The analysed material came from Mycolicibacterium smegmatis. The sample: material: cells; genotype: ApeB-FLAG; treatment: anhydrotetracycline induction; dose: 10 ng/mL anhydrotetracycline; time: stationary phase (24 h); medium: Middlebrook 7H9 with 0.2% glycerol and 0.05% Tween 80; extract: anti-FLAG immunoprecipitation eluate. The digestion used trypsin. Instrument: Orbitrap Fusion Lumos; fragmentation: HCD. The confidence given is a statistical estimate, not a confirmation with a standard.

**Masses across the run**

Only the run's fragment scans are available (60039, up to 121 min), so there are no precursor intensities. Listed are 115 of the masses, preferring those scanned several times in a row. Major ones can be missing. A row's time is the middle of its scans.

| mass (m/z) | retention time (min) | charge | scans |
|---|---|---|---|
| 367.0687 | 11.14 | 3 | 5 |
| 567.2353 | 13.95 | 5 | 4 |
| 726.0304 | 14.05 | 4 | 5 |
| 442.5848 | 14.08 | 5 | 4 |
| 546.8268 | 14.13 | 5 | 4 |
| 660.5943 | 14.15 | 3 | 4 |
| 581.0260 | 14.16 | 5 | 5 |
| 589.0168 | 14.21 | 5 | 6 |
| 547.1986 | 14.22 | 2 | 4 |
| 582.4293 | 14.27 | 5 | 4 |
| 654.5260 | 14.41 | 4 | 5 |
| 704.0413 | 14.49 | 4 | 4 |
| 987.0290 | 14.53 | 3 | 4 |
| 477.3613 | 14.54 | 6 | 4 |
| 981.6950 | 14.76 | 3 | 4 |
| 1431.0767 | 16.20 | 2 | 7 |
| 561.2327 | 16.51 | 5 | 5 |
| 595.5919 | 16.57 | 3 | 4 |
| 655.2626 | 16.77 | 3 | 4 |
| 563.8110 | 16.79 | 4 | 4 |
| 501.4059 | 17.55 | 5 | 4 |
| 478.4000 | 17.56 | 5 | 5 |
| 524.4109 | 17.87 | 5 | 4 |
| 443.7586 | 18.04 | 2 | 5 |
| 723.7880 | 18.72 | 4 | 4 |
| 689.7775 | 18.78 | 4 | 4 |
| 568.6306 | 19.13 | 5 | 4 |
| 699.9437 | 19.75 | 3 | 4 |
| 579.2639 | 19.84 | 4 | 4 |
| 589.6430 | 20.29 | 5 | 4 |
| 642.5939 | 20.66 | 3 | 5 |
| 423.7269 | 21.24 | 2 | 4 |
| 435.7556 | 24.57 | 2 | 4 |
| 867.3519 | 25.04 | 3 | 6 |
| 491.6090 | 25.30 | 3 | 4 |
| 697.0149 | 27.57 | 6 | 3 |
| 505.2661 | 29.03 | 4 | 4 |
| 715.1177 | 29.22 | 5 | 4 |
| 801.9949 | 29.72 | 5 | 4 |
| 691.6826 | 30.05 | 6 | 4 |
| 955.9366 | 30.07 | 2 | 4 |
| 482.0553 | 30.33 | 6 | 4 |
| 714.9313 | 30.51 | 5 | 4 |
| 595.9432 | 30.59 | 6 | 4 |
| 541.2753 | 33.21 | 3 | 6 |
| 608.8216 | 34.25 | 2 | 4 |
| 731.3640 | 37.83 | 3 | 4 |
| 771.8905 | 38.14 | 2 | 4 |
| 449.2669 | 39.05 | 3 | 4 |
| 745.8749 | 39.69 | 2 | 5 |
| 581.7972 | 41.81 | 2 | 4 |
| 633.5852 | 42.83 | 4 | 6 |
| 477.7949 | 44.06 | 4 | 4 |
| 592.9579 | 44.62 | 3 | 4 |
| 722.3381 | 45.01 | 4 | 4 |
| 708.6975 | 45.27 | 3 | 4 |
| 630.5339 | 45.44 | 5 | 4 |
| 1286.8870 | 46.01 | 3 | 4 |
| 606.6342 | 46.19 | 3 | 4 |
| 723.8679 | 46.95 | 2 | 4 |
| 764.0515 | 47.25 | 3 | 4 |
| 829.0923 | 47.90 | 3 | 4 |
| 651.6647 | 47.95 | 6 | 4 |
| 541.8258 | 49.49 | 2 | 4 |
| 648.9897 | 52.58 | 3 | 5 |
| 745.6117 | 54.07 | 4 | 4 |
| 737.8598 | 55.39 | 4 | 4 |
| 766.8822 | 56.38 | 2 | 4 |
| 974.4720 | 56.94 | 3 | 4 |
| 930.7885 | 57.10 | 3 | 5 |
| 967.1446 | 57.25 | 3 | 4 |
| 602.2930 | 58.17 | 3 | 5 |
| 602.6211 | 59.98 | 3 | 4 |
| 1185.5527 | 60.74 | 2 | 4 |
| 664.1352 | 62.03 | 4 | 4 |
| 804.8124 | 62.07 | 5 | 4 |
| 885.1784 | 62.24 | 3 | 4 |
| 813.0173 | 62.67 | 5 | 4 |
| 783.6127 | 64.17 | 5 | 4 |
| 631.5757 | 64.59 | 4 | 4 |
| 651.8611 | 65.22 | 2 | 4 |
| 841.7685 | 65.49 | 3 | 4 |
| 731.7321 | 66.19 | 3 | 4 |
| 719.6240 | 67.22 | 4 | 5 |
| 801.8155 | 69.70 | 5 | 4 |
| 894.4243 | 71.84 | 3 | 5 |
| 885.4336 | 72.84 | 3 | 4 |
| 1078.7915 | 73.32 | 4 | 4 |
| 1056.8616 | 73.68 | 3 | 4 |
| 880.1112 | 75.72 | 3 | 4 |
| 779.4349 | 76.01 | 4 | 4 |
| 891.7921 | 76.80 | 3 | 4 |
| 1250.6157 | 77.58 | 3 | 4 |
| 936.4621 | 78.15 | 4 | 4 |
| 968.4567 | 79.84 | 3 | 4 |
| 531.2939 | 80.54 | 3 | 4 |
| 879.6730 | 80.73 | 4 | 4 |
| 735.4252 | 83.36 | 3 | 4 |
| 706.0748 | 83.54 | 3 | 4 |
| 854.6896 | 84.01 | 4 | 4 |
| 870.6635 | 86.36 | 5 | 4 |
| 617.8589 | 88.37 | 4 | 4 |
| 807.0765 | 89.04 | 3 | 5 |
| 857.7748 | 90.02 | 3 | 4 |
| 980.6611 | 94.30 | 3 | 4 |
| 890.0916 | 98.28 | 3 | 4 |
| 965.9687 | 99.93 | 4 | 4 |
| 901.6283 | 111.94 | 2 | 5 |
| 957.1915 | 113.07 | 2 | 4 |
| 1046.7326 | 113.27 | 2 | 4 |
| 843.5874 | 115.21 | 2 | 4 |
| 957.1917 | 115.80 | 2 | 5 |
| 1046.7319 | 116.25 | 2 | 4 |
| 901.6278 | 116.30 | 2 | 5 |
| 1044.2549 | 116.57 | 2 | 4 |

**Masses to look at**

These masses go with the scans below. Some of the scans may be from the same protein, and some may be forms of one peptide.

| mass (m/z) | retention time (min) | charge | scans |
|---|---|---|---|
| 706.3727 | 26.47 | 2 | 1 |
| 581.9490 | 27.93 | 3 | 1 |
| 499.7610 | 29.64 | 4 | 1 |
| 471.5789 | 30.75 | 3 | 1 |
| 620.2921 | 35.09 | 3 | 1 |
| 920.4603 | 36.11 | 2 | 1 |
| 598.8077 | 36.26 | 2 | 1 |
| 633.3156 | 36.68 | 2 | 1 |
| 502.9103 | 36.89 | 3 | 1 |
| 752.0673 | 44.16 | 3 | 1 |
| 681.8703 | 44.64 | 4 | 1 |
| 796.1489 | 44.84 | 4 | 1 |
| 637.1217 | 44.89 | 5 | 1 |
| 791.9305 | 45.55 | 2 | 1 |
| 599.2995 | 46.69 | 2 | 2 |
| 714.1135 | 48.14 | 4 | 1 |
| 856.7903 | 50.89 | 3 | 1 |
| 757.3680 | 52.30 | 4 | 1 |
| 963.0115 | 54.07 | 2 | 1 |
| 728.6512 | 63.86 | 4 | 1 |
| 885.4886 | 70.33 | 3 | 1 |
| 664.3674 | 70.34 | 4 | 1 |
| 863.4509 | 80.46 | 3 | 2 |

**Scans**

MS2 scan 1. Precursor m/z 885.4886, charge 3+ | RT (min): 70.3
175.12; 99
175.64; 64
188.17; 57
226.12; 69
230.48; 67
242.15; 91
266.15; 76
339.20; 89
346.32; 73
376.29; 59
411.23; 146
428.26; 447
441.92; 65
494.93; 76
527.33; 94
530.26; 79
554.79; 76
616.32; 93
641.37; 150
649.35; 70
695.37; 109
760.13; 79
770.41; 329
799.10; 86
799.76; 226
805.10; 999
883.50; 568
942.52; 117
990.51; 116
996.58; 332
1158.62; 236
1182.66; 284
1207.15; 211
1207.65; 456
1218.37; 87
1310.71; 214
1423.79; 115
Candidate: AGLPPATYFAGGKIQWILENVPGVR
Confidence: 99%
Protein: Glycerol kinase (glpK, I7FVN6)
Peaks accounted for: 175.12 y1, 242.15 b3, 266.15 int PPA, 339.20 b4, 411.23 y4-NH3, 428.26 y4, 527.33 y5, 530.26 int PPATY, 616.32 b13++, 641.37 y6, 770.41 y7, 805.10 y22+++, 883.50 y8, 942.52 y17++, 996.58 y9, 1158.62 y21++, 1182.66 y10, 1207.15 y22++, 1207.65 y22++ isotope, 1310.71 y11, 1423.79 y12

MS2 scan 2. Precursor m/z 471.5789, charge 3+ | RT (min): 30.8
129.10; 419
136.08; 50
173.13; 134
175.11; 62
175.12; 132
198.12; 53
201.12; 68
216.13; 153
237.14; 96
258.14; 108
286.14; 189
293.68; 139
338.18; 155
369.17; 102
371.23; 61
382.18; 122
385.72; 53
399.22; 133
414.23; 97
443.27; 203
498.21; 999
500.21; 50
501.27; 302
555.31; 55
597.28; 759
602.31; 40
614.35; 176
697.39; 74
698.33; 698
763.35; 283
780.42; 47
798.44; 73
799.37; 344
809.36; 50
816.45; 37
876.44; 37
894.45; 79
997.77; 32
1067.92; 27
Candidate: SKN(deam)GLLTTVC(cam)YR
Confidence: 95%
Protein: Glycerol kinase (glpK, I7FVN6)
Peaks accounted for: 136.08 imm(Y), 173.13 int TV-CO, 175.12 y1, 198.12 b2-H2O, 201.12 int TV, 216.13 b2, 286.14 int N(deam)GL, 338.18 y2, 399.22 int N(deam)GLL, 414.23 int KN(deam)GL, 498.21 y3, 501.27 b5, 597.28 y4, 614.35 b6, 697.39 b7-H2O, 698.33 y5, 798.44 b8-H2O, 799.37 y6, 894.45 y7-H2O

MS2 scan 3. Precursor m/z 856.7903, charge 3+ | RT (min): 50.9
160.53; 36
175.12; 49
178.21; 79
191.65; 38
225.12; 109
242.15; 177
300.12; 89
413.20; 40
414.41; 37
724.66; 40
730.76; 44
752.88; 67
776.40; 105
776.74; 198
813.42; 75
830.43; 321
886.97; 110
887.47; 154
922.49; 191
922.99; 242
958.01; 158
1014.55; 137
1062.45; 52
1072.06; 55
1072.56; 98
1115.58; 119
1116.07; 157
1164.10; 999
Candidate: LQPSDLAALGVTNQRETTVVWNR
Confidence: 90%
Protein: Glycerol kinase (glpK, I7FVN6)
Peaks accounted for: 175.12 y1, 225.12 b2-NH3, 242.15 b2, 300.12 int PSD, 413.20 int PSDL, 776.40 y21+++, 776.74 y21+++ isotope, 830.43 y14++, 886.97 y15++, 887.47 y15++ isotope, 922.49 y16++, 922.99 y16++ isotope, 958.01 y17++, 1014.55 y18++, 1072.06 y19++, 1072.56 y19++ isotope, 1115.58 y20++, 1164.10 y21++

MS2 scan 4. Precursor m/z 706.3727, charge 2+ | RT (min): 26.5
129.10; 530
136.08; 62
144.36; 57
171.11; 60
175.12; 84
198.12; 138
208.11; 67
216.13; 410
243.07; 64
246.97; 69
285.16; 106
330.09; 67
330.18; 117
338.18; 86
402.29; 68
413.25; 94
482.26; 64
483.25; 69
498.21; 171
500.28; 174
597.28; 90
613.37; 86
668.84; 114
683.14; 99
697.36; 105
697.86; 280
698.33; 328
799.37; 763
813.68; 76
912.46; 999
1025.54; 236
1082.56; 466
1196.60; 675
Compared with scan 2, the neutral mass is about 0.98 Da lighter. Shared peaks include that scan's b2, y1, y2, y3, y4, y5 and y6. Moved by the same mass: scan 2's b5 to 500.28, b6 to 613.37.
Candidate: SKNGLLTTVC(cam)YR
Confidence: 99%
Protein: Glycerol kinase (glpK, I7FVN6)
Peaks accounted for: 136.08 imm(Y), 171.11 int GL, 175.12 y1, 198.12 b2-H2O, 216.13 b2, 285.16 int NGL, 330.18 b3, 338.18 y2, 413.25 int KNGL, 483.25 b5-NH3, 498.21 y3, 500.28 b5, 597.28 y4, 613.37 b6, 697.36 p-H2O++, 697.86 p-NH3++, 698.33 y5, 799.37 y6, 912.46 y7, 1025.54 y8, 1082.56 y9, 1196.60 y10

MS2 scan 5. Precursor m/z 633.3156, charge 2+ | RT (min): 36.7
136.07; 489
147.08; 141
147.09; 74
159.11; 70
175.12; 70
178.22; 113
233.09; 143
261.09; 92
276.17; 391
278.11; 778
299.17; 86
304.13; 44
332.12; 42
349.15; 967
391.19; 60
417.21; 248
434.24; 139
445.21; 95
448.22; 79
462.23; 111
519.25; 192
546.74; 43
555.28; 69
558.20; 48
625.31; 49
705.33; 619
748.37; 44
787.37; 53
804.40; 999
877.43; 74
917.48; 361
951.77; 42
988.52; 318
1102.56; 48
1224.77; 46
Candidate: YNAIVWQDTR
Confidence: 99%
Protein: Glycerol kinase (glpK, I7FVN6)
Peaks accounted for: 136.07 imm(Y), 175.12 y1, 261.09 b2-NH3, 276.17 y2, 278.11 b2, 299.17 int NAI, 332.12 b3-NH3, 349.15 b3, 391.19 y3, 434.24 a4, 445.21 b4-NH3, 462.23 b4, 519.25 y4, 705.33 y5, 787.37 y6-NH3, 804.40 y6, 917.48 y7, 988.52 y8, 1102.56 y9

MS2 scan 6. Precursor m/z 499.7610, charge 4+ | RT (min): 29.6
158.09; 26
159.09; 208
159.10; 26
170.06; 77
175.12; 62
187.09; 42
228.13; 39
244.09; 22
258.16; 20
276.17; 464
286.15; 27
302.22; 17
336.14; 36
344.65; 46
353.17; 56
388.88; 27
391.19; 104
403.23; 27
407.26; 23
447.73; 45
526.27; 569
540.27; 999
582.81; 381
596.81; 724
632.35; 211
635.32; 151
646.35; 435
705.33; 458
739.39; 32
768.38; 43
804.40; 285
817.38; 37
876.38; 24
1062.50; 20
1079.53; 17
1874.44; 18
Against scan 5, the neutral mass is about 730.40 Da heavier. The peaks in common include scan 5's y1, y2, y3, y5 and y6. Moved by the same mass: scan 5's b3 to 1079.53 (b9 here).
Candidate: RTGRPYYNAIVWQDTR
Confidence: 99%
Protein: Glycerol kinase (glpK, I7FVN6)
Peaks accounted for: 158.09 b3++, 159.09 imm(W), 175.12 y1, 244.09 int QD, 258.16 int VW-CO, 276.17 y2, 286.15 int VW, 344.65 y5-NH3++, 353.17 y5++, 391.19 y3, 447.73 b7++, 540.27 b9++, 596.81 b10++, 646.35 b11++, 705.33 y5, 739.39 b12++, 804.40 y6, 1062.50 b9-NH3, 1079.53 b9

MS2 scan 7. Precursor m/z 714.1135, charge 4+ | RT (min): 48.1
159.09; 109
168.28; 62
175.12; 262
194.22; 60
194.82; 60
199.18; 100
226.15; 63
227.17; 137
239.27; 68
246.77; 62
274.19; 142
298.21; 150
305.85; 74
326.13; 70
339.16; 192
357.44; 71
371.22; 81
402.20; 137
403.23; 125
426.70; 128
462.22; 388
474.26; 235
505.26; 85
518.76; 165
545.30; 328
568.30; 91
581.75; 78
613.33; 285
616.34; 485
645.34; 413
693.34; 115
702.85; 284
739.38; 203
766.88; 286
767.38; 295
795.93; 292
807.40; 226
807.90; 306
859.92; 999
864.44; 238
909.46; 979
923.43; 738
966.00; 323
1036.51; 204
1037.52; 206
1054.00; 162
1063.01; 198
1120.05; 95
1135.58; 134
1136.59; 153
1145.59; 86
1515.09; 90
Candidate: TGRPYYNAIVWQDTRTDSIAAALDR
Confidence: 99%
Protein: Glycerol kinase (glpK, I7FVN6)
Peaks accounted for: 159.09 imm(W), 175.12 y1, 403.23 y3, 426.70 b7++, 462.22 b8++, 474.26 y4, 518.76 b9++, 545.30 y5, 568.30 b10++, 616.34 y6, 645.34 y12++, 702.85 y13++, 766.88 y14++, 767.38 y14++ isotope, 859.92 y15++, 909.46 y16++, 923.43 b8, 966.00 y17++, 1036.51 b9, 1037.52 b9 isotope, 1054.00 b18-H2O++, 1063.01 b18++, 1135.58 b10, 1136.59 b10 isotope

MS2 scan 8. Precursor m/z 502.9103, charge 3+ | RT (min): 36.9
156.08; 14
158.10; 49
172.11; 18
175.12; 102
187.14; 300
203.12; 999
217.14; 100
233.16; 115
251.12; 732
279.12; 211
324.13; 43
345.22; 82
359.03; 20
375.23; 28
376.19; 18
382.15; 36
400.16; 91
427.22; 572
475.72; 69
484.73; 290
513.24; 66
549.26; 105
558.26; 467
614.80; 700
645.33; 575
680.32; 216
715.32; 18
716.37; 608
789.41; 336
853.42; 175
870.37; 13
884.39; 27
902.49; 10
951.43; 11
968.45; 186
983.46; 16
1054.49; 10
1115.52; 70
Candidate: FMIFDHAGNEVAR
Confidence: 99%
Protein: Glycerol kinase (glpK, I7FVN6)
Peaks accounted for: 175.12 y1, 251.12 a2, 279.12 b2, 324.13 int DHA, 345.22 y3, 376.19 int IFD, 400.16 int FDH, 427.22 y8++, 475.72 y9-H2O++, 484.73 y9++, 513.24 int IFDH, 549.26 y10-H2O++, 558.26 y10++, 614.80 y11++, 645.33 y6, 680.32 y12++, 716.37 y7, 853.42 y8, 951.43 y9-NH3, 968.45 y9, 1115.52 y10

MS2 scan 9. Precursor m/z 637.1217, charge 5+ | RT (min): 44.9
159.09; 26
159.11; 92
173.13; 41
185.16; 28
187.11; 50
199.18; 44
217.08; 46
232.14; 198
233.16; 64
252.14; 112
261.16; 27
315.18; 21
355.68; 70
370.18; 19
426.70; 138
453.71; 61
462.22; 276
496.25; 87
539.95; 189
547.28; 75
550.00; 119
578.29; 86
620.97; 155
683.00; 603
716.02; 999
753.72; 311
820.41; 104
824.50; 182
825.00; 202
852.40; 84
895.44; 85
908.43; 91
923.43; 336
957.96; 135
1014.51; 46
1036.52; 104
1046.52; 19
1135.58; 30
Compared with scan 7, this peptide measures about 328.15 Da heavier. Recurring here: scan 7's b7++, b8, b8++, b9 and b10.
Candidate: TGRPYYNAIVWQDTRTDSIAAALDRDGR
Confidence: 90%
Protein: Glycerol kinase (glpK, I7FVN6)
Peaks accounted for: 159.09 imm(W), 217.08 int DT, 232.14 y2, 252.14 y4++, 315.18 b3, 426.70 b7++, 453.71 b8-NH3++, 462.22 b8++, 539.95 y15+++, 578.29 y16+++, 620.97 y17+++, 683.00 y18+++, 716.02 y19+++, 753.72 y20+++, 852.40 b7, 895.44 a8, 923.43 b8, 1036.52 b9, 1135.58 b10

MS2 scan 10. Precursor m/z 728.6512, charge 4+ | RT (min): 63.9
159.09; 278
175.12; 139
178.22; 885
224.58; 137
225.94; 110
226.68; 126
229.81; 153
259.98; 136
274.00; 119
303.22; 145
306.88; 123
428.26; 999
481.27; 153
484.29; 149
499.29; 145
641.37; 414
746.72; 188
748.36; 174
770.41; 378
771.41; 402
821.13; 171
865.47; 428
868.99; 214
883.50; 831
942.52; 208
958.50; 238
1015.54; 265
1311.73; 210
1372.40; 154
Compared with scan 1, this peptide measures about 257.13 Da heavier. The peaks in common include scan 1's y1, y4, y6, y7, y8 and y17++. Shifted by that mass: that scan's b3 to 499.29 (b5 here).
Candidate: EKAGLPPATYFAGGKIQWILENVPGVR
Confidence: 90%
Protein: Glycerol kinase (glpK, I7FVN6)
Peaks accounted for: 159.09 imm(W), 175.12 y1, 428.26 y4, 481.27 b5-H2O, 499.29 b5, 641.37 y6, 770.41 y7, 868.99 y16++, 883.50 y8, 942.52 y17++, 958.50 b18++, 1015.54 y18-NH3++

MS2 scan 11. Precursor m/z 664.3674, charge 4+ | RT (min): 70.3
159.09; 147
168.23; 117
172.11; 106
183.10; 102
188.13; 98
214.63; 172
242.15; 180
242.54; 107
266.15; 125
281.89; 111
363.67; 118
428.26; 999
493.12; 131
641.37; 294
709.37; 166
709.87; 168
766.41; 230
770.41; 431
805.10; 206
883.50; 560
The same neutral mass as scan 1, at another charge and at about the same time. Recurring here: scan 1's b3, y4, y6, y7, y8 and y22+++.
Candidate: AGLPPATYFAGGKIQWILENVPGVR
Confidence: 60%
Protein: Glycerol kinase (glpK, I7FVN6), if the peptide is right
Peaks accounted for: 159.09 imm(W), 214.63 y4++, 242.15 b3, 266.15 int PPA, 428.26 y4, 641.37 y6, 770.41 y7, 805.10 y22+++, 883.50 y8

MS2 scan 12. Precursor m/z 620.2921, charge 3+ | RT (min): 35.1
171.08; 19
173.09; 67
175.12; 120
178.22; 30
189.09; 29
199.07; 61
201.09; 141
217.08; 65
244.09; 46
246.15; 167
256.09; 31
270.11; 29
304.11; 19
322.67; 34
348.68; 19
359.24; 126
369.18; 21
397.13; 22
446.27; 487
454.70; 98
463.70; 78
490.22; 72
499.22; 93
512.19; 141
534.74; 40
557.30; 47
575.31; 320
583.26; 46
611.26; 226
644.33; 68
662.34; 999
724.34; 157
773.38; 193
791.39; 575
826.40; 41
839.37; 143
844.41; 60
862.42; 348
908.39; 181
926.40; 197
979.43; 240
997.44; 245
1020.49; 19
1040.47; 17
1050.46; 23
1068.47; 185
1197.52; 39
Candidate: DQMHVIDSAAESESLAR
Confidence: 99%
Protein: Glycerol kinase (glpK, I7FVN6)
Peaks accounted for: 173.09 int AE-CO, 175.12 y1, 189.09 int ES-CO, 199.07 int ES-H2O, 201.09 int AE, 217.08 int ES, 244.09 b2, 246.15 y2, 304.11 int SES, 322.67 y6-H2O++, 359.24 y3, 446.27 y4, 454.70 b8-H2O++, 463.70 b8++, 490.22 b9-H2O++, 499.22 b9++, 512.19 b4, 534.74 b10++, 557.30 y5-H2O, 575.31 y5, 583.26 a5, 611.26 b5, 644.33 y6-H2O, 662.34 y6, 724.34 b6, 773.38 y7-H2O, 791.39 y7, 839.37 b7, 844.41 y8-H2O, 862.42 y8, 908.39 b8-H2O, 926.40 b8, 979.43 b9-H2O, 997.44 b9, 1020.49 y10, 1040.47 a10, 1050.46 b10-H2O, 1068.47 b10, 1197.52 b11

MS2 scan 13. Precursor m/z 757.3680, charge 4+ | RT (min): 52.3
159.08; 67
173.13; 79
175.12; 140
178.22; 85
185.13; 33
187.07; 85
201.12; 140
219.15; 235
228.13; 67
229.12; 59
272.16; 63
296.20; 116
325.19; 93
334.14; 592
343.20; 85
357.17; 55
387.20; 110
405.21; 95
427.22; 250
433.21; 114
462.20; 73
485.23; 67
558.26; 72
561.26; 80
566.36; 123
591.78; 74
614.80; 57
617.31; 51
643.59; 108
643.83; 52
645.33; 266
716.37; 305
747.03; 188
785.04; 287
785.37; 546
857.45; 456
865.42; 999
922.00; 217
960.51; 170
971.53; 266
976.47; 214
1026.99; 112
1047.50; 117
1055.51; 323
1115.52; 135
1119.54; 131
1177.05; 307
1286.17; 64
Relative to scan 8, the neutral mass is about 1519.73 Da heavier. Shared peaks include that scan's y1, y6, y7, y8++, y10, y10++ and y11++.
Candidate: ADFVGAIDQGTTSTRFMIFDHAGNEVAR
Confidence: 99%
Protein: Glycerol kinase (glpK, I7FVN6)
Peaks accounted for: 159.08 a2, 175.12 y1, 185.13 int AI, 187.07 b2, 201.12 int ID-CO, 228.13 int VGA, 229.12 int ID, 334.14 b3, 357.17 int IDQ, 405.21 a4, 427.22 y8++, 433.21 b4, 558.26 y10++, 561.26 b6, 614.80 y11++, 645.33 y6, 716.37 y7, 785.04 y21+++, 785.37 y21+++ isotope, 865.42 y24+++, 976.47 y17++, 1026.99 y18++, 1055.51 y19++, 1115.52 y10, 1119.54 y20++, 1177.05 y21++

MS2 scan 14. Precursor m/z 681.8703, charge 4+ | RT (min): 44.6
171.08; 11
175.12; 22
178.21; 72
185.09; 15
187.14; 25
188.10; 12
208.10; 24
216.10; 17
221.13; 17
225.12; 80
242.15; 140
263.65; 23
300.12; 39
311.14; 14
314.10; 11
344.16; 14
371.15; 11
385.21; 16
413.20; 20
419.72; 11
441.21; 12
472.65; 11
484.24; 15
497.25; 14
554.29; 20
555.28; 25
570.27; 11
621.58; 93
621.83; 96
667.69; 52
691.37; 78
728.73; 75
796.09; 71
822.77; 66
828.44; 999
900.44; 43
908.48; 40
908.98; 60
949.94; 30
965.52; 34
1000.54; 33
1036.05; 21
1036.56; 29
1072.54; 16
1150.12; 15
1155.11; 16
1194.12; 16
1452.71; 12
Relative to scan 3, this peptide measures about 156.10 Da heavier. Shared peaks include that scan's b2 and y1. Shifted by that mass, divided by the ion's charge: scan 3's y14++ to 908.48 (y15++ here), y16++ to 1000.54 (y17++ here), y17++ to 1036.05 (y18++ here), y19++ to 1150.12 (y20++ here), y21+++ to 828.44 (y22+++ here).
Candidate: LQPSDLAALGVTNQRETTVVWNRR
Confidence: 90%
Protein: Glycerol kinase (glpK, I7FVN6)
Peaks accounted for: 175.12 y1, 185.09 int PS, 188.10 int TN-CO, 216.10 int TN, 225.12 b2-NH3, 242.15 b2, 300.12 int PSD, 344.16 int TNQ, 413.20 int PSDL, 484.24 int PSDLA, 555.28 int PSDLAA, 621.58 y22++++, 621.83 y22++++ isotope, 728.73 y19+++, 796.09 y21+++, 828.44 y22+++, 908.48 y15++, 908.98 y15++ isotope, 1000.54 y17++, 1036.05 y18++, 1036.56 y18++ isotope, 1150.12 y20++

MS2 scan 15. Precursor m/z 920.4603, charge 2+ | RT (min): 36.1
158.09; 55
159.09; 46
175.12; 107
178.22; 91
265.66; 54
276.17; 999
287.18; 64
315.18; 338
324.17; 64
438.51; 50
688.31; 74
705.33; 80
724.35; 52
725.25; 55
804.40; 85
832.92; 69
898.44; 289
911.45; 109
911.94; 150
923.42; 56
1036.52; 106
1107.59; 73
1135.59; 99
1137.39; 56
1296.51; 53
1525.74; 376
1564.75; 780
Against scan 6, this peptide measures about 156.11 Da lighter. The peaks in common include scan 6's y1, y2, y5 and y6.
Candidate: TGRPYYNAIVWQDTR
Confidence: 90%
Protein: Glycerol kinase (glpK, I7FVN6)
Peaks accounted for: 158.09 y1-NH3, 159.09 imm(W), 175.12 y1, 276.17 y2, 287.18 a3, 315.18 b3, 688.31 y5-NH3, 705.33 y5, 804.40 y6, 911.45 p-H2O++, 911.94 p-NH3++, 1036.52 b9, 1107.59 a10, 1135.59 b10, 1525.74 y12, 1564.75 b13

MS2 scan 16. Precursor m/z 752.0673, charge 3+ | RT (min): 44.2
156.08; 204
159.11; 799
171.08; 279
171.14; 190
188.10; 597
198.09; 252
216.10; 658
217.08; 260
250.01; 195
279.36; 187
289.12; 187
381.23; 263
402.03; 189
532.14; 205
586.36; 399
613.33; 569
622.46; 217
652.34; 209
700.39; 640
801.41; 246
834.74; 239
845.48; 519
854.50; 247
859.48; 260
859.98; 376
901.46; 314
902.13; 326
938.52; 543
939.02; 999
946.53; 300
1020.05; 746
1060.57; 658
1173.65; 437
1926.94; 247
Candidate: NTYGTGNFLLLNTGTTPVRSK
Confidence: 90%
Protein: Glycerol kinase (glpK, I7FVN6)
Peaks accounted for: 188.10 a2, 198.09 b2-H2O, 216.10 b2, 586.36 y5, 845.48 y8, 859.48 y16++, 859.98 y16++ isotope, 938.52 y18++, 939.02 y18++ isotope, 946.53 y9, 1020.05 y19++, 1060.57 y10, 1173.65 y11

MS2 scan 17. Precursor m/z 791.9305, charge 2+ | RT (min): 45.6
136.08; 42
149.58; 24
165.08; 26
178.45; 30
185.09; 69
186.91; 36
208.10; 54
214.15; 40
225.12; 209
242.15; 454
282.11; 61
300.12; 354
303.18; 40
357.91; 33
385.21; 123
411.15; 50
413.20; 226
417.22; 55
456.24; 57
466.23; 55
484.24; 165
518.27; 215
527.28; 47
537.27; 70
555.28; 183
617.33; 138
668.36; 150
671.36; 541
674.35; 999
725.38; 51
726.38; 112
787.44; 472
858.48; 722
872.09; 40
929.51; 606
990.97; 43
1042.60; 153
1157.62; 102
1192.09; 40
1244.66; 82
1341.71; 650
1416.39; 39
Candidate: LQPSDLAALGVTNQR
Confidence: 99%
Protein: Glycerol kinase (glpK, I7FVN6)
Peaks accounted for: 185.09 int PS, 214.15 a2, 225.12 b2-NH3, 242.15 b2, 282.11 int PSD-H2O, 300.12 int PSD, 303.18 y2, 413.20 int PSDL, 417.22 y3, 484.24 int PSDLA, 518.27 y4, 555.28 int PSDLAA, 617.33 y5, 671.36 y13++, 674.35 y6, 725.38 b7, 726.38 y14-H2O++, 787.44 y7, 858.48 y8, 929.51 y9, 1042.60 y10, 1157.62 y11, 1244.66 y12, 1341.71 y13

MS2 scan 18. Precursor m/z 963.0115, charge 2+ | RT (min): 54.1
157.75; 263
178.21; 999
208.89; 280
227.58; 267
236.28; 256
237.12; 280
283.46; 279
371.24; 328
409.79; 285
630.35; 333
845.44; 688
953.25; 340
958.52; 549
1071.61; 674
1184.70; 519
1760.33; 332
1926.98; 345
Candidate: TYGTGNFLLLNTGTTPVR
Confidence: 90%
Protein: Glycerol kinase (glpK, I7FVN6)
Peaks accounted for: 237.12 a2, 371.24 y3, 630.35 y6, 845.44 y8, 958.52 y9, 1071.61 y10, 1184.70 y11

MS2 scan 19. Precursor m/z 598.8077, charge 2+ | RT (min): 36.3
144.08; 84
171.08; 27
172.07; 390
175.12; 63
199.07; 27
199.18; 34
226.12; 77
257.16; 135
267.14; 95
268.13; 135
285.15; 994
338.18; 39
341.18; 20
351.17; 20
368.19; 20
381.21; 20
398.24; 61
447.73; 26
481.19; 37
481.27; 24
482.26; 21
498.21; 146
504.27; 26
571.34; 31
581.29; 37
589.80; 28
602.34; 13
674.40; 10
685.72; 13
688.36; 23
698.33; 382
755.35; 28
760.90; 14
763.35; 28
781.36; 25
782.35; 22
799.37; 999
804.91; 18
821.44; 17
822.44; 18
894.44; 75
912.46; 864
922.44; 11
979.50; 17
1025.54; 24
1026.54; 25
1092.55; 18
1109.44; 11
Compared with scan 4, this peptide measures about 215.13 Da lighter. The peaks in common include that scan's y1, y2, y3, y5, y6, y7 and y8. Moved by the same mass: that scan's b5 to 285.15 (b3 here), b6 to 398.24 (b4 here).
Candidate: NGLLTTVC(cam)YR
Confidence: 99%
Protein: Glycerol kinase (glpK, I7FVN6)
Peaks accounted for: 144.08 a2, 172.07 b2, 175.12 y1, 257.16 a3, 267.14 b3-H2O, 268.13 b3-NH3, 285.15 b3, 338.18 y2, 381.21 b4-NH3, 398.24 b4, 447.73 y7-H2O++, 481.19 y3-NH3, 481.27 b5-H2O, 482.26 b5-NH3, 498.21 y3, 504.27 y8-H2O++, 589.80 p-H2O++, 698.33 y5, 781.36 y6-H2O, 799.37 y6, 894.44 y7-H2O, 912.46 y7, 1025.54 y8, 1026.54 y8 isotope

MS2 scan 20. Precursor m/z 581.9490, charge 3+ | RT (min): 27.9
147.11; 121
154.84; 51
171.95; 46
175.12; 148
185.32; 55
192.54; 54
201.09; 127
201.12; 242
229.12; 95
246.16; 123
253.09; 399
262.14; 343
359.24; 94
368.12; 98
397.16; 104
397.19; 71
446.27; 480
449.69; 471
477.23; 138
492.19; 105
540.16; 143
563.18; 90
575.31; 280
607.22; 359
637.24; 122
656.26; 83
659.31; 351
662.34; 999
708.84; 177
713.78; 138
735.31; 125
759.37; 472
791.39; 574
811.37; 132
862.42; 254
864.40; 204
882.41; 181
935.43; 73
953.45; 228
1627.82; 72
Relative to scan 12, this peptide measures about 115.03 Da lighter. Shared peaks include that scan's y1, y2, y3, y4, y5, y6, y7 and y8. Moved by the same mass, divided by the ion's charge: that scan's b4 to 397.16 (b3 here), b8 to 811.37 (b7 here), b9 to 882.41 (b8 here), b10 to 953.45 (b9 here), b10++ to 477.23 (b9++ here).
Candidate: QMHVIDSAAESESLAR
Confidence: 99%
Protein: Glycerol kinase (glpK, I7FVN6)
Peaks accounted for: 175.12 y1, 201.09 int AE, 201.12 int SL, 229.12 int ID, 246.16 y2, 359.24 y3, 397.16 b3, 397.19 b7-H2O++, 446.27 y4, 477.23 b9++, 575.31 y5, 662.34 y6, 791.39 y7, 811.37 b7, 862.42 y8, 864.40 b8-H2O, 882.41 b8, 935.43 b9-H2O, 953.45 b9

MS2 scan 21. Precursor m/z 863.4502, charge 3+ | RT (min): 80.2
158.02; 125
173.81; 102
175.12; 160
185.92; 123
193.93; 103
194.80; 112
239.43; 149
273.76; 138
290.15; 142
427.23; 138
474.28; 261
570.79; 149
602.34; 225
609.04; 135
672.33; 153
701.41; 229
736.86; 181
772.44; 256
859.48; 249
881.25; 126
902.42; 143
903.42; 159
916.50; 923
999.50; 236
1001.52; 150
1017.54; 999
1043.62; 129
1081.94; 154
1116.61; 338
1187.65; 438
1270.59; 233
Candidate: LGDDAPVYALEGSIAVTGSAVQWLR
Confidence: 90%
Protein: Glycerol kinase (glpK, I7FVN6)
Peaks accounted for: 175.12 y1, 474.28 y3, 602.34 y4, 701.41 y5, 772.44 y6, 859.48 y7, 902.42 b9, 903.42 b9 isotope, 916.50 y8, 1017.54 y9, 1116.61 y10, 1187.65 y11, 1270.59 b13-H2O

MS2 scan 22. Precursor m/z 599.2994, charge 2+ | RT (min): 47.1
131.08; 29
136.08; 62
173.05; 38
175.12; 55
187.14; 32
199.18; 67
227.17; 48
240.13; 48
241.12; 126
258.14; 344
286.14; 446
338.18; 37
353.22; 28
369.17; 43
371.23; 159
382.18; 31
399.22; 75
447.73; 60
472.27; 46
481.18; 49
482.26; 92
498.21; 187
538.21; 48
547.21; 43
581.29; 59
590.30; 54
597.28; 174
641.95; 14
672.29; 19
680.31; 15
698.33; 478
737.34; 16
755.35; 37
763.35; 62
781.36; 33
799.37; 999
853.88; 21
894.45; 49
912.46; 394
Compared with scan 19, the neutral mass is about 0.98 Da heavier. The peaks in common include that scan's y1, y2, y3, y5, y6 and y7. Moved by the same mass: scan 19's b2 to 173.05, b3 to 286.14, b4 to 399.22.
Candidate: N(deam)GLLTTVC(cam)YR
Confidence: 99%
Protein: Glycerol kinase (glpK, I7FVN6)
Peaks accounted for: 136.08 imm(Y), 173.05 b2, 175.12 y1, 199.18 int LL-CO, 227.17 int LL, 258.14 a3, 286.14 b3, 338.18 y2, 371.23 a4, 399.22 b4, 447.73 y7-H2O++, 481.18 y3-NH3, 482.26 b5-H2O, 498.21 y3, 590.30 p-H2O++, 597.28 y4, 680.31 y5-H2O, 698.33 y5, 781.36 y6-H2O, 799.37 y6, 894.45 y7-H2O, 912.46 y7

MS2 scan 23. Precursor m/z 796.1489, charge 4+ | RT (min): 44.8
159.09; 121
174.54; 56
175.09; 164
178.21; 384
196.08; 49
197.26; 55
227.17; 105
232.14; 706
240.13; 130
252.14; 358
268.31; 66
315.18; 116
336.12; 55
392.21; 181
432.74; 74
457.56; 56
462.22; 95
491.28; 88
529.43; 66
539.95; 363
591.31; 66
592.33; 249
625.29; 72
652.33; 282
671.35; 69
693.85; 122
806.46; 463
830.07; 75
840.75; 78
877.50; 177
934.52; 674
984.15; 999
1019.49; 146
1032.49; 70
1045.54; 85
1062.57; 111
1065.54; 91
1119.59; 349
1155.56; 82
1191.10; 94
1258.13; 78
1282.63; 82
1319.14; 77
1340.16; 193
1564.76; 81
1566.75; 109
Same neutral mass as scan 9, in a different charge state and at about the same time. Recurring here: that scan's b3, b8++, y2, y4++ and y15+++.
Candidate: TGRPYYNAIVWQDTRTDSIAAALDRDGR
Confidence: 90%
Protein: Glycerol kinase (glpK, I7FVN6)
Peaks accounted for: 159.09 imm(W), 232.14 y2, 252.14 y4++, 315.18 b3, 462.22 b8++, 539.95 y15+++, 652.33 b11-H2O++, 984.15 b26+++, 1019.49 b17++, 1282.63 b23++, 1340.16 b24++, 1564.76 b13

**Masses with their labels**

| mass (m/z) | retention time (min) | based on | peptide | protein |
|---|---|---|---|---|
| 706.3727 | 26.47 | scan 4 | SKNGLLTTVC(cam)YR | glpK |
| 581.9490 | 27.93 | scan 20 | QMHVIDSAAESESLAR | glpK |
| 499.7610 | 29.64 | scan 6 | RTGRPYYNAIVWQDTR | glpK |
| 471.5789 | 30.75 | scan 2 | SKN(deam)GLLTTVC(cam)YR | glpK |
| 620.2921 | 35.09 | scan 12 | DQMHVIDSAAESESLAR | glpK |
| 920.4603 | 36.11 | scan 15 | TGRPYYNAIVWQDTR | glpK |
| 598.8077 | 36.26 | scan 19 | NGLLTTVC(cam)YR | glpK |
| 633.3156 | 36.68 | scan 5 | YNAIVWQDTR | glpK |
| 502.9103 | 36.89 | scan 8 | FMIFDHAGNEVAR | glpK |
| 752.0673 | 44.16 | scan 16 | NTYGTGNFLLLNTGTTPVRSK | glpK |
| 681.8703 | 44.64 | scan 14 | LQPSDLAALGVTNQRETTVVWNRR | glpK |
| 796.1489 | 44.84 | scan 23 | TGRPYYNAIVWQDTRTDSIAAALDRDGR | glpK |
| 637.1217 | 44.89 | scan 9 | TGRPYYNAIVWQDTRTDSIAAALDRDGR | glpK |
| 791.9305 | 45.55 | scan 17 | LQPSDLAALGVTNQR | glpK |
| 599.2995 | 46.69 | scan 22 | N(deam)GLLTTVC(cam)YR | glpK |
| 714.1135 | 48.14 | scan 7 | TGRPYYNAIVWQDTRTDSIAAALDR | glpK |
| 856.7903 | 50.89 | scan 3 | LQPSDLAALGVTNQRETTVVWNR | glpK |
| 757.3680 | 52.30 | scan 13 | ADFVGAIDQGTTSTRFMIFDHAGNEVAR | glpK |
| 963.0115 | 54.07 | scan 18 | TYGTGNFLLLNTGTTPVR | glpK |
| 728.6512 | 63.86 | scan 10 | EKAGLPPATYFAGGKIQWILENVPGVR | glpK |
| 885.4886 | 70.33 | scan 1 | AGLPPATYFAGGKIQWILENVPGVR | glpK |
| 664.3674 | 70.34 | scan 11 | AGLPPATYFAGGKIQWILENVPGVR (uncertain) | glpK, if the peptide is right |
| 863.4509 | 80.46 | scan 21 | LGDDAPVYALEGSIAVTGSAVQWLR | glpK |

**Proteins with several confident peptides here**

- Scans 1, 2, 3, 4, 5, 6, 7, 8, 9, 10, 12, 13, 14, 15, 16, 17, 18, 19, 20, 21, 22 and 23: 19 peptides of Glycerol kinase (glpK, I7FVN6). These scans cover residues 2-29, 68-119, 125-151 and 266-338 of its 505 residues. Scan 11 may belong here too.